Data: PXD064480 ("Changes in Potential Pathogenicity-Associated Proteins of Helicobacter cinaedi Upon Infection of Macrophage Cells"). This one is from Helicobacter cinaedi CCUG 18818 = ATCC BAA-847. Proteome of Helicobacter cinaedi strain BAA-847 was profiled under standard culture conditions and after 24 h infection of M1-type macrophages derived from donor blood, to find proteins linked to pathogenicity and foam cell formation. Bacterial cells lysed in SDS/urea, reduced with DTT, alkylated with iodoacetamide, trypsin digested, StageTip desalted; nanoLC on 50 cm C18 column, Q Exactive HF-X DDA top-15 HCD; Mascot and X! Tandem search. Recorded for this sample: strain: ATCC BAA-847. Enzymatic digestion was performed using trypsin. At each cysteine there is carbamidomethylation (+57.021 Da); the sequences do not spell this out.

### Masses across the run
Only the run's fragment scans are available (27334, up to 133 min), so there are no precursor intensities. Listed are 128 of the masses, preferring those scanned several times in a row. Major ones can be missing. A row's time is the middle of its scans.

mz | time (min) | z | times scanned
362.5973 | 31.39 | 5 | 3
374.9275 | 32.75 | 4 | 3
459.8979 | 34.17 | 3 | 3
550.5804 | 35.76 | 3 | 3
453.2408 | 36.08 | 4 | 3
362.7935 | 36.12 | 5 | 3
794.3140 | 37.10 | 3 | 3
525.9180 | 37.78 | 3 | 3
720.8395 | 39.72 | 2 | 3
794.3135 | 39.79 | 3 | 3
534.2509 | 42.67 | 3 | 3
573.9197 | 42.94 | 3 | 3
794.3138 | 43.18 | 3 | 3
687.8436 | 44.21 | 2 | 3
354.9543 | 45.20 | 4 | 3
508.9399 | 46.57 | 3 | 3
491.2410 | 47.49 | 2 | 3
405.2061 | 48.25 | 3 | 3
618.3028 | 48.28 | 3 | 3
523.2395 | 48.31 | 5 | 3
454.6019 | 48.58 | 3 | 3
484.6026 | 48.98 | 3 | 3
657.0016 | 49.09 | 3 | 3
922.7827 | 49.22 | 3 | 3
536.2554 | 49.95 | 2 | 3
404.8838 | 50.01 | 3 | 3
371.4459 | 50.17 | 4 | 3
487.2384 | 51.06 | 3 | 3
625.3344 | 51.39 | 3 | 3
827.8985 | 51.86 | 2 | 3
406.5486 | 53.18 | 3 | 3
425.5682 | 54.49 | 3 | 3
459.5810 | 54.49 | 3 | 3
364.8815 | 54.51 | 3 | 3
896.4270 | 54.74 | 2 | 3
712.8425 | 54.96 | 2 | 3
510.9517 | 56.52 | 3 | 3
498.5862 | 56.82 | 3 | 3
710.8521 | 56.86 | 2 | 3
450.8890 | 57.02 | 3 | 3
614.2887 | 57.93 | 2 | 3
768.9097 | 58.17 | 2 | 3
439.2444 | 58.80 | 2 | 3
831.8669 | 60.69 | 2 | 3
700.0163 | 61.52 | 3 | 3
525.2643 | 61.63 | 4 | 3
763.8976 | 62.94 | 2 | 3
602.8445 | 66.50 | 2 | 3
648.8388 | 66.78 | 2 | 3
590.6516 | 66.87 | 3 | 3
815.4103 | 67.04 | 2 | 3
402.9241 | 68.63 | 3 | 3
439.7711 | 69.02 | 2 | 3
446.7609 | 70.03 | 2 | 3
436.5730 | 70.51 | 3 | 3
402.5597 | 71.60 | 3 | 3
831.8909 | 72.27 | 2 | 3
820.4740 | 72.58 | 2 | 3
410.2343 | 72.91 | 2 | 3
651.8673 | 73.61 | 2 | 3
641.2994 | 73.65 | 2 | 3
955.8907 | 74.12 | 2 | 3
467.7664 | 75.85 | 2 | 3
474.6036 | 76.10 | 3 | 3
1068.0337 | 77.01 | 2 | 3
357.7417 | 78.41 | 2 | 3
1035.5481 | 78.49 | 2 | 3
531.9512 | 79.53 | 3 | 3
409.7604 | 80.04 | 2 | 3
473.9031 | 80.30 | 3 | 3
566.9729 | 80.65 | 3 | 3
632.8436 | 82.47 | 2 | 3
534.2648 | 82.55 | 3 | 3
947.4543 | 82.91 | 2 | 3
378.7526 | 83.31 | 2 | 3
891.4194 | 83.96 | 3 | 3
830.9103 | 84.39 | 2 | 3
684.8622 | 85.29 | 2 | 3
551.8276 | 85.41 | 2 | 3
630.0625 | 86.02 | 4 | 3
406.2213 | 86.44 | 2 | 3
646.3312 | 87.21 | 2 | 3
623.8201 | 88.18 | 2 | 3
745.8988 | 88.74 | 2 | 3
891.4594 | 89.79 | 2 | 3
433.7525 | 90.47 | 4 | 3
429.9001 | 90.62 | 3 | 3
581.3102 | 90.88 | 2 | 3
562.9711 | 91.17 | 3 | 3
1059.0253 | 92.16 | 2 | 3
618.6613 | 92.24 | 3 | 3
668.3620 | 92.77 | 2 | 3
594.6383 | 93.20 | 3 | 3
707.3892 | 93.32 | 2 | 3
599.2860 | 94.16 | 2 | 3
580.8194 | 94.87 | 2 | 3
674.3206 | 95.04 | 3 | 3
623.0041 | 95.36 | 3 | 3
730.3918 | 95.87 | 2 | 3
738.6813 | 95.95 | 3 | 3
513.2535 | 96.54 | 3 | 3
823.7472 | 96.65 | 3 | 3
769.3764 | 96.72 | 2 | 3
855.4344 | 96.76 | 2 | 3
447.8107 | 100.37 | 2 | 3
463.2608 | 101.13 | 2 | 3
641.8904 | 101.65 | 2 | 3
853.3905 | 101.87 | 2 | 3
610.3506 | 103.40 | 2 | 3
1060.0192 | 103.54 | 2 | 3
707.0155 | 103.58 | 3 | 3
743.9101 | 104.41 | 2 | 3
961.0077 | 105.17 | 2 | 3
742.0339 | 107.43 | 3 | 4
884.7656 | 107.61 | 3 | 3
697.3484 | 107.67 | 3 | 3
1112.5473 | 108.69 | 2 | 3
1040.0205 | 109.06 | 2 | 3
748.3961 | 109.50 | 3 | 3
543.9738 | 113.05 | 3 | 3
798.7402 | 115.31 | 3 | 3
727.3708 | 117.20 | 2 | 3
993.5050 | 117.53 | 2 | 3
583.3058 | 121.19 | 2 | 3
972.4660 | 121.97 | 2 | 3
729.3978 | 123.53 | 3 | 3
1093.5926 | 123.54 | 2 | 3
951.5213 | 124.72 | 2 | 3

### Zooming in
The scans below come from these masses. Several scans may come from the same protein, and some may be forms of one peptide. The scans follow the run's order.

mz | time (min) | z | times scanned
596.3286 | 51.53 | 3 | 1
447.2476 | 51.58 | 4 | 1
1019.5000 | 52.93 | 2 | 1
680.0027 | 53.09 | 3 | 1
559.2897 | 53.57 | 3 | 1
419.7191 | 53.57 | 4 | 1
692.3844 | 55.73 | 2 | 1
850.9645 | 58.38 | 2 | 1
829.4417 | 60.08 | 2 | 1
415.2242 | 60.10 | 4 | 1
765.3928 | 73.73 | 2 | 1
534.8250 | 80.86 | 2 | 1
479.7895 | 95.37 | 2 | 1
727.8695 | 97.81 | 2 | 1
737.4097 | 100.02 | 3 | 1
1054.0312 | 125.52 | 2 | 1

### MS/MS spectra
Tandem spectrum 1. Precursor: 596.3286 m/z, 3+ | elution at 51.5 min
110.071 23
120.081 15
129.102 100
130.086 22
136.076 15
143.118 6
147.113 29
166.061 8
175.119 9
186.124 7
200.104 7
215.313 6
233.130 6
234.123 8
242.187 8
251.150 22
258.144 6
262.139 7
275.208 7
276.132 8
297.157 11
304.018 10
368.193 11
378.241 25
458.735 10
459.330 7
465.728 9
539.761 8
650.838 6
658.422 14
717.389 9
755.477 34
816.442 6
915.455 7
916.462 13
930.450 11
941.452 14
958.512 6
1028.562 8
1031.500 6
Putative peptide: KLHTFMGDTPAQALKK via the M+1 peak 0.99
Source protein: Flagellar biosynthesis protein FlhF (flhF, A0AAI8QG44)
Fragment matches: H immonium 110.071; F immonium 120.081; y1-H2O 129.102; y1-NH3 130.086; y1 147.113; b2 242.187; y2 275.208; internal PAQ 297.157; internal PAQA 368.193; y7++ 378.241; y4 459.330; b8++ 465.728; y6 658.422; y7 755.477; b8 930.450; y10 1028.562; b9 1031.500

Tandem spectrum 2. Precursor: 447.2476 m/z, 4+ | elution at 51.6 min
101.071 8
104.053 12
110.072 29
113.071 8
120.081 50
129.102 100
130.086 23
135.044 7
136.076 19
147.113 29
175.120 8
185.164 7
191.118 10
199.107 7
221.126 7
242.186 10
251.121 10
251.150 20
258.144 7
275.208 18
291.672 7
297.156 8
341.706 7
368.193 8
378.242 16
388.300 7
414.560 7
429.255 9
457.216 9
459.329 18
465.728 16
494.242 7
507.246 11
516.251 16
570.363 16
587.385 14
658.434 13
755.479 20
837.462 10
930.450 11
Putative peptide: KLHTFMGDTPAQALKK 0.99
Source protein: Flagellar biosynthesis protein FlhF (flhF, A0AAI8QG44)
Fragment matches: Q immonium 101.071; M immonium 104.053; H immonium 110.072; F immonium 120.081; y1-H2O 129.102; y1-NH3 130.086; y1 147.113; internal TP 199.107; b2 242.186; internal LH 251.150; y2 275.208; internal PAQ 297.156; internal PAQA 368.193; y7++ 378.242; b8-NH3++ 457.216; y4 459.329; b8++ 465.728; b9-H2O++ 507.246; b9++ 516.251; y5-NH3 570.363; y5 587.385; y7 755.479; b8 930.450

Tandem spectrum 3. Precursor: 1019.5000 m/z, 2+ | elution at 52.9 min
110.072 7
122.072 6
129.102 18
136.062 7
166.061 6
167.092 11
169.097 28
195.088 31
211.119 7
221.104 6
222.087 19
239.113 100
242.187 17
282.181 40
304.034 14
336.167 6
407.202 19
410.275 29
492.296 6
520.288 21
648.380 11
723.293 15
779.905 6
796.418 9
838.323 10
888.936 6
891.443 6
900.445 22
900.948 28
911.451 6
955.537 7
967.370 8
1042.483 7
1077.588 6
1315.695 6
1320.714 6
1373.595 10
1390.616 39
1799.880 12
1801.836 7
Putative peptide: THPALKPLNVEDKDMSNE 0.99
Source protein: Uncharacterized protein (HCBAA847_2127, A0AAI8QI24)
Fragment matches: H immonium 110.072; internal PA 169.097; a2 211.119; b2-H2O 221.104; b2 239.113; internal LK 242.187; internal PAL 282.181; b3 336.167; b4 407.202; internal PALK 410.275; a5 492.296; b5 520.288; b6 648.380; y6 723.293; b14++ 779.905; y7 838.323; b16++ 888.936; y16-H2O++ 891.443; y16++ 900.445; y16++ iso1 900.948; b9-NH3 955.537; y8 967.370; b12 1315.695; y12-NH3 1373.595; y12 1390.616; y16 1799.880

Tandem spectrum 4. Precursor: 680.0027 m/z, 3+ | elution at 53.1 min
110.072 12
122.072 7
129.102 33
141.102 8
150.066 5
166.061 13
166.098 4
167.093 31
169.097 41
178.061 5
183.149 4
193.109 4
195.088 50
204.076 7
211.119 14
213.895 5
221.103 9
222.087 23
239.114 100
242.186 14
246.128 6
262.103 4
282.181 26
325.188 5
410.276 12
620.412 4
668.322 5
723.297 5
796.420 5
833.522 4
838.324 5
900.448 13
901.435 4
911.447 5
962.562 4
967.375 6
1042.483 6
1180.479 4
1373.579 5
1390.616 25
The same neutral mass as scan 3, in a different charge state and at about the same time. Shared peaks include scan 3's b2, y6, y7, y8, y12 and y16++.
Putative peptide: THPALKPLNVEDKDMSNE 0.90
Source protein: Uncharacterized protein (HCBAA847_2127, A0AAI8QI24)
Fragment matches: H immonium 110.072; a2 211.119; b2-H2O 221.103; b2 239.114; y2 262.103; internal PAL 282.181; internal PLN 325.188; internal PALK 410.276; internal PALKPL 620.412; internal PLNVED 668.322; y6 723.297; y7 838.324; y16++ 900.448; y8 967.375; y10 1180.479; y12-NH3 1373.579; y12 1390.616

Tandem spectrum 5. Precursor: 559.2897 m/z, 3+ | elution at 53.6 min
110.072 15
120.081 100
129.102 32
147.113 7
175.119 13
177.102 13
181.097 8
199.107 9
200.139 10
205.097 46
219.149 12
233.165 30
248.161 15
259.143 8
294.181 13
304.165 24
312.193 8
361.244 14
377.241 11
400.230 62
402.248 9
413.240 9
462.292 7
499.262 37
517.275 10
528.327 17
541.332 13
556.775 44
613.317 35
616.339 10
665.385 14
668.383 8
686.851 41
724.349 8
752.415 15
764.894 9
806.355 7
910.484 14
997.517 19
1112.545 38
Putative peptide: FGVFIDSGTSHKPQR 0.99
Source protein: Methicillin resistance protein (HCBAA847_2004, A0AAI8QHN6)
Fragment matches: H immonium 110.072; F immonium 120.081; y1 175.119; a2 177.102; b2 205.097; b3 304.165; y3 400.230; y9++ 499.262; y4 528.327; y10++ 556.775; y11++ 613.317; y5 665.385; y12++ 686.851; y6 752.415; y14++ 764.894; y8 910.484; y9 997.517; y10 1112.545

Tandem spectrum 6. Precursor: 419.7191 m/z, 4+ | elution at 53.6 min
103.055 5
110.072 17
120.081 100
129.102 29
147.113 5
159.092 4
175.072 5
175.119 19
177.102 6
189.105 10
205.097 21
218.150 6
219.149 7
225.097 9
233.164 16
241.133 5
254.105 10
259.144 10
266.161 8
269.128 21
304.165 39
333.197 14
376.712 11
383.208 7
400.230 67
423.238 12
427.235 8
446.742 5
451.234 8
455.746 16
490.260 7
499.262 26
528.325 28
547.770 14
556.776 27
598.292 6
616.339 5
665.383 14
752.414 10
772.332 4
Same neutral mass as scan 5, at another charge and at about the same time. The peaks in common include scan 5's b3, y1, y3, y4, y5, y6, y9++ and y10++.
Putative peptide: FGVFIDSGTSHKPQR 0.99
Source protein: Methicillin resistance protein (HCBAA847_2004, A0AAI8QHN6)
Fragment matches: H immonium 110.072; F immonium 120.081; y1 175.119; a2 177.102; b2 205.097; internal SH 225.097; internal HK 266.161; b3 304.165; y5++ 333.197; y6++ 376.712; y3 400.230; a4 423.238; y7++ 427.235; y8-H2O++ 446.742; b4 451.234; y8++ 455.746; y9-H2O++ 490.260; y9++ 499.262; y4 528.325; y10-H2O++ 547.770; y10++ 556.776; y5 665.383; y6 752.414

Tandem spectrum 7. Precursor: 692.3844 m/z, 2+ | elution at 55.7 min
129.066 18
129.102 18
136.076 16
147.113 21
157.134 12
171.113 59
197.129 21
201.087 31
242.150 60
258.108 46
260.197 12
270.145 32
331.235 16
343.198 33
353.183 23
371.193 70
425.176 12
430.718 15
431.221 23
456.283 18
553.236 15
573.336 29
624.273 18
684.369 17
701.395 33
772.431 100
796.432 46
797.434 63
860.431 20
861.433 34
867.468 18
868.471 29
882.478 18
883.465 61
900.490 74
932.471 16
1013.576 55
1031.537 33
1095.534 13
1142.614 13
Putative peptide: LGAEIQAQNQALK 0.99
Source protein: Uncharacterized protein (HCBAA847_2127, A0AAI8QI24)
Fragment matches: internal GA 129.066; y1-H2O 129.102; y1 147.113; b2 171.113; internal AE 201.087; b3 242.150; internal GAE 258.108; y2 260.197; y3 331.235; a4 343.198; b4-H2O 353.183; b4 371.193; y5 573.336; y6-NH3 684.369; y6 701.395; y7 772.431; y8-NH3 883.465; y8 900.490; y9 1013.576; y10 1142.614

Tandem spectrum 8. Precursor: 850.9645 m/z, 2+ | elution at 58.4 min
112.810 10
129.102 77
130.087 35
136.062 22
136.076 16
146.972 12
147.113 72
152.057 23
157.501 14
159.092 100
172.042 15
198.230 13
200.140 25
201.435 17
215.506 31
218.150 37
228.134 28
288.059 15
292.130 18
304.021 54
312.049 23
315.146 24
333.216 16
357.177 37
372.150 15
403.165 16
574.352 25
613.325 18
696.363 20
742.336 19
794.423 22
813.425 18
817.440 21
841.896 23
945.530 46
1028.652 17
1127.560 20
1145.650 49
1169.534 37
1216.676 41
Putative peptide: INEQASIKQDIQSVK 0.99
Source protein: Uncharacterized protein (HCBAA847_2127, A0AAI8QI24)
Fragment matches: y1-H2O 129.102; y1-NH3 130.087; y1 147.113; a2 200.140; b2 228.134; y3 333.216; b3 357.177; internal NEQ 372.150; y5 574.352; y14++ 794.423; y7 817.440; y8 945.530; b10 1127.560; y10 1145.650; y11 1216.676

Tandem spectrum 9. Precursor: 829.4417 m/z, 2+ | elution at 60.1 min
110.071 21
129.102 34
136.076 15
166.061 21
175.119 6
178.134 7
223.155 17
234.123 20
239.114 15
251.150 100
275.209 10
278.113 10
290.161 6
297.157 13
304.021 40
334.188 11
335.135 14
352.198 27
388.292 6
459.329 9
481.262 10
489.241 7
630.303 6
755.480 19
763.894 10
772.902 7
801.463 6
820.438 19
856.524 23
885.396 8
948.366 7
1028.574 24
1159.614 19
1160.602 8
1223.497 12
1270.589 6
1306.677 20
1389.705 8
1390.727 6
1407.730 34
Compared with scan 2, this peptide measures about 128.09 Da lighter. Shared peaks include scan 2's y2, y4 and y7.
Putative peptide: LHTFMGDTPAQALKK 0.99
Source protein: Flagellar biosynthesis protein FlhF (flhF, A0AAI8QG44)
Fragment matches: H immonium 110.071; y1-H2O 129.102; a2 223.155; internal HT 239.114; b2 251.150; y2 275.209; internal PAQ 297.157; b3-H2O 334.188; b3 352.198; y3 388.292; y4 459.329; b5 630.303; y7 755.480; y14-H2O++ 763.894; y14++ 772.902; parent-H2O++ 820.438; y8 856.524; b8-H2O 885.396; y10 1028.574; y11 1159.614; b12 1270.589; y12 1306.677; y13 1407.730

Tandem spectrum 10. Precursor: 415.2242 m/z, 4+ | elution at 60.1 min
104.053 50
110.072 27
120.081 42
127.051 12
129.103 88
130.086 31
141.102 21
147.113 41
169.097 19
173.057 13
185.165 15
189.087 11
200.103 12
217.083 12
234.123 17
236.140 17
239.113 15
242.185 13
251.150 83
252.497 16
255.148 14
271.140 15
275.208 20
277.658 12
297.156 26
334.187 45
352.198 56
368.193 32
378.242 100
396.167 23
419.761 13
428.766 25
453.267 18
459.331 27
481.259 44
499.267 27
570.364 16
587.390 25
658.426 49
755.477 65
The same neutral mass as scan 9, in a different charge state and at about the same time. Recurring here: scan 9's b2, b3, y2, y4 and y7.
Putative peptide: LHTFMGDTPAQALKK 0.99
Source protein: Flagellar biosynthesis protein FlhF (flhF, A0AAI8QG44)
Fragment matches: M immonium 104.053; H immonium 110.072; F immonium 120.081; y1-H2O 129.103; y1-NH3 130.086; internal PA-CO 141.102; y1 147.113; internal PA 169.097; internal GD 173.057; internal DT-CO 189.087; internal AQ 200.103; internal DT 217.083; internal HT 239.113; internal LK 242.185; b2 251.150; y7+++ 252.497; internal AQA 271.140; y2 275.208; internal PAQ 297.156; b3-H2O 334.187; b3 352.198; internal PAQA 368.193; y7++ 378.242; y8-H2O++ 419.761; y8++ 428.766; y4 459.331; b4-H2O 481.259; b4 499.267; y5-NH3 570.364; y5 587.390; y6 658.426; y7 755.477

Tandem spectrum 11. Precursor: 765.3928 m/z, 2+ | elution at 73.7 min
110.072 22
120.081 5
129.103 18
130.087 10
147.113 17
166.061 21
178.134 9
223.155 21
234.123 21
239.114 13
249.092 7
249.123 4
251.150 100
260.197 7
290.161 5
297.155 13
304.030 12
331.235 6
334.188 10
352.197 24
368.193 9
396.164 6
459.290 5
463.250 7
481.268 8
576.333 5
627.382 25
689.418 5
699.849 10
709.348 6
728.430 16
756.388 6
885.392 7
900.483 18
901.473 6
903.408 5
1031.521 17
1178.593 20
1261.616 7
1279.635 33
Against scan 10, this peptide measures about 128.10 Da lighter. The peaks in common include that scan's b2, b3 and y1. Moved by the same mass: scan 10's y4 to 331.235 (y3 here), y5 to 459.290 (y4 here), y7 to 627.382 (y6 here).
Putative peptide: LHTFMGDTPAQALK 0.99
Source protein: Flagellar biosynthesis protein FlhF (flhF, A0AAI8QG44)
Fragment matches: H immonium 110.072; F immonium 120.081; y1-H2O 129.103; y1-NH3 130.087; y1 147.113; a2 223.155; internal HT 239.114; internal TF 249.123; b2 251.150; y2 260.197; internal PAQ 297.155; y3 331.235; b3-H2O 334.188; b3 352.197; internal PAQA 368.193; y4 459.290; y6 627.382; y13-H2O++ 699.849; y7 728.430; parent-H2O++ 756.388; b8-H2O 885.392; y9 900.483; b8 903.408; y10 1031.521; y11 1178.593; y12-H2O 1261.616; y12 1279.635

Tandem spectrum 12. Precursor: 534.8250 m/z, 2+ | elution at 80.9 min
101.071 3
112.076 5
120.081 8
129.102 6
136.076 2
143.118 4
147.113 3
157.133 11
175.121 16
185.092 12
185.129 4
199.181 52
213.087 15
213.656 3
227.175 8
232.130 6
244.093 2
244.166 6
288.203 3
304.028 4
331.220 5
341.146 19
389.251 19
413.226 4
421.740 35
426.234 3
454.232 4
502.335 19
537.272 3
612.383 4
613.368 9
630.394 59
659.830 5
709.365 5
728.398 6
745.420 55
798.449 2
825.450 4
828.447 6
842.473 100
Putative peptide: LIPDQITIR 0.99
Source protein: Uncharacterized protein (HCBAA847_2127, A0AAI8QI24)
Fragment matches: Q immonium 101.071; y1 175.121; internal PD-CO 185.092; a2 199.181; internal PD 213.087; b2 227.175; internal DQ 244.093; y2 288.203; internal PDQ 341.146; y3 389.251; y7-NH3++ 413.226; y7++ 421.740; internal IPDQ 454.232; y4 502.335; y5-H2O 612.383; y5-NH3 613.368; y5 630.394; y6-NH3 728.398; y6 745.420; y7-NH3 825.450; y7 842.473

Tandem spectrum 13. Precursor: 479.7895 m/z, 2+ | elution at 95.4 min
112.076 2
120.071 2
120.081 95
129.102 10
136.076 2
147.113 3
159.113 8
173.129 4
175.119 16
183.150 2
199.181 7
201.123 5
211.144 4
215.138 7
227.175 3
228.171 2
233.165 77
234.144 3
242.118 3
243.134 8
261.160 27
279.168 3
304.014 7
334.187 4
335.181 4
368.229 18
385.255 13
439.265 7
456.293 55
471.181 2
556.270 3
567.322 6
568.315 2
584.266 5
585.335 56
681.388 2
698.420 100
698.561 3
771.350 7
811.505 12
Putative peptide: FLLEAPLR 0.99
Source protein: Uncharacterized protein (HCBAA847_2127, A0AAI8QI24)
Fragment matches: F immonium 120.081; y1 175.119; internal PL-CO 183.150; internal LL-CO 199.181; internal PL 211.144; internal LE-CO 215.138; internal LL 227.175; a2 233.165; internal LE 243.134; b2 261.160; y3-NH3 368.229; y3 385.255; y4-NH3 439.265; y4 456.293; y5-H2O 567.322; y5 585.335; y6-NH3 681.388; y6 698.420; y7 811.505

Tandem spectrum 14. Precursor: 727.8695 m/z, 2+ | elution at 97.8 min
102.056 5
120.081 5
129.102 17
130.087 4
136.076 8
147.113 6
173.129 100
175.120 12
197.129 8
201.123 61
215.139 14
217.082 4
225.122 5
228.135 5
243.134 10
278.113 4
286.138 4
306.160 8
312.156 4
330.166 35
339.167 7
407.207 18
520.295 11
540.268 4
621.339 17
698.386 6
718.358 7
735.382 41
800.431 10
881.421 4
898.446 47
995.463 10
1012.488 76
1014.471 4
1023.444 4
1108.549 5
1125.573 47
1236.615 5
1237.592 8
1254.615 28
Putative peptide: SLELNYNTLTMR 0.99
Source protein: Uncharacterized protein (HCBAA847_2127, A0AAI8QI24)
Fragment matches: E immonium 102.056; Y immonium 136.076; a2 173.129; y1 175.120; internal TL-H2O 197.129; b2 201.123; internal TL 215.139; internal LE-H2O 225.122; internal LN 228.135; internal LE 243.134; internal NY 278.113; y2 306.160; b3-H2O 312.156; b3 330.166; y3 407.207; y4 520.295; b5-NH3 540.268; y5 621.339; y6-NH3 718.358; y6 735.382; y7-NH3 881.421; y7 898.446; y8-NH3 995.463; y8 1012.488; y9-NH3 1108.549; y9 1125.573; y10-H2O 1236.615; y10-NH3 1237.592; y10 1254.615

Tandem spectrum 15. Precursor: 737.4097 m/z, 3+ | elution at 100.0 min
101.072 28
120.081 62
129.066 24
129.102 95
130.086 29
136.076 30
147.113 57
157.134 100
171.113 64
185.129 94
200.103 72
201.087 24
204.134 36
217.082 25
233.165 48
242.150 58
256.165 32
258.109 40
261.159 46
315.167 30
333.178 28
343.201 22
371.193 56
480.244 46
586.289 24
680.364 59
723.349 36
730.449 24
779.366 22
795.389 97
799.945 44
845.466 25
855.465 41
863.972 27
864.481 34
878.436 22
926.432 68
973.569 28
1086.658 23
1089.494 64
Relative to scan 7, the neutral mass is about 826.45 Da heavier. The peaks in common include scan 7's b2, b3, b4 and y1. Moved by the same mass: scan 7's y2 to 1086.658 (y10 here).
Putative peptide: LGAEIQAQNQALKDGVSNLLK 0.99
Source protein: Uncharacterized protein (HCBAA847_2127, A0AAI8QI24)
Fragment matches: Q immonium 101.072; y1-H2O 129.102; y1-NH3 130.086; y1 147.113; b2 171.113; b3 242.150; internal GAE 258.109; internal SNL 315.167; a4 343.201; b4 371.193; y7 730.449; y15++ 799.945; y8 845.466; y16-NH3++ 855.465; y16++ 863.972; y16++ iso1 864.481; y9 973.569; y10 1086.658

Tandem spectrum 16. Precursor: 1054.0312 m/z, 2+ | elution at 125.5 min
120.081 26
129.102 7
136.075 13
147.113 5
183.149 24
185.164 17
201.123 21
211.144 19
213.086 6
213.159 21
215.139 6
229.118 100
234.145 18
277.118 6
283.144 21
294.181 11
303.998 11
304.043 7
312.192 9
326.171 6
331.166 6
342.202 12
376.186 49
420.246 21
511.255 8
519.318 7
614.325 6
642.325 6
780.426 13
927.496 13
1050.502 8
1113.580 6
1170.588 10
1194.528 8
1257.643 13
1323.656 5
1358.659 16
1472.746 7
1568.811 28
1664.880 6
Putative peptide: VEFYPLTSGWFNFVSVSK 0.99
Source protein: Uncharacterized protein (HCBAA847_2127, A0AAI8QI24)
Fragment matches: F immonium 120.081; y1-H2O 129.102; Y immonium 136.075; y1 147.113; internal PL-CO 183.149; a2 201.123; internal PL 211.144; internal LT 215.139; b2 229.118; y2 234.145; internal EF 277.118; internal PLT-H2O 294.181; internal PLT 312.192; b3 376.186; y4 420.246; y5 519.318; internal PLTSGW 642.325; y7 780.426; y8 927.496; y9 1113.580; y10 1170.588; y11 1257.643; y12 1358.659; y14 1568.811

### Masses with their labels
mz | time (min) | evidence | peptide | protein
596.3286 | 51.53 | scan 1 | KLHTFMGDTPAQALKK via the M+1 peak | flhF
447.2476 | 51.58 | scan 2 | KLHTFMGDTPAQALKK | flhF
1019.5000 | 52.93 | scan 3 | THPALKPLNVEDKDMSNE | Uncharacterized protein (A0AAI8QI24)
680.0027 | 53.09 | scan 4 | THPALKPLNVEDKDMSNE | Uncharacterized protein (A0AAI8QI24)
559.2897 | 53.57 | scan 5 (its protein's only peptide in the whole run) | FGVFIDSGTSHKPQR | Methicillin resistance protein (A0AAI8QHN6) (rests on one peptide)
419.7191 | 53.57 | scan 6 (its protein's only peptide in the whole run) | FGVFIDSGTSHKPQR | Methicillin resistance protein (A0AAI8QHN6) (rests on one peptide)
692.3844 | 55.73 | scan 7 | LGAEIQAQNQALK | Uncharacterized protein (A0AAI8QI24)
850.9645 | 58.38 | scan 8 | INEQASIKQDIQSVK | Uncharacterized protein (A0AAI8QI24)
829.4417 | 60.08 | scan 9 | LHTFMGDTPAQALKK | flhF
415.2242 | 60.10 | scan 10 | LHTFMGDTPAQALKK | flhF
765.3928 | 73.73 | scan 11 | LHTFMGDTPAQALK | flhF
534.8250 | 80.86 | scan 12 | LIPDQITIR | Uncharacterized protein (A0AAI8QI24)
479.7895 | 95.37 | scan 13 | FLLEAPLR | Uncharacterized protein (A0AAI8QI24)
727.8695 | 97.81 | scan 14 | SLELNYNTLTMR | Uncharacterized protein (A0AAI8QI24)
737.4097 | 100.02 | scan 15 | LGAEIQAQNQALKDGVSNLLK | Uncharacterized protein (A0AAI8QI24)
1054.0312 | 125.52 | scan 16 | VEFYPLTSGWFNFVSVSK | Uncharacterized protein (A0AAI8QI24)

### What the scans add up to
- Scans 1, 2, 9, 10 and 11: 3 peptides of Flagellar biosynthesis protein FlhF (flhF, A0AAI8QG44). These scans cover residues 4-19 of its 513 residues.
- Scans 3, 4, 7, 8, 12, 13, 14, 15 and 16: 8 peptides of Uncharacterized protein (HCBAA847_2127, A0AAI8QI24). These scans cover residues 47-61, 80-121, 132-139 and 147-182 of its 182 residues.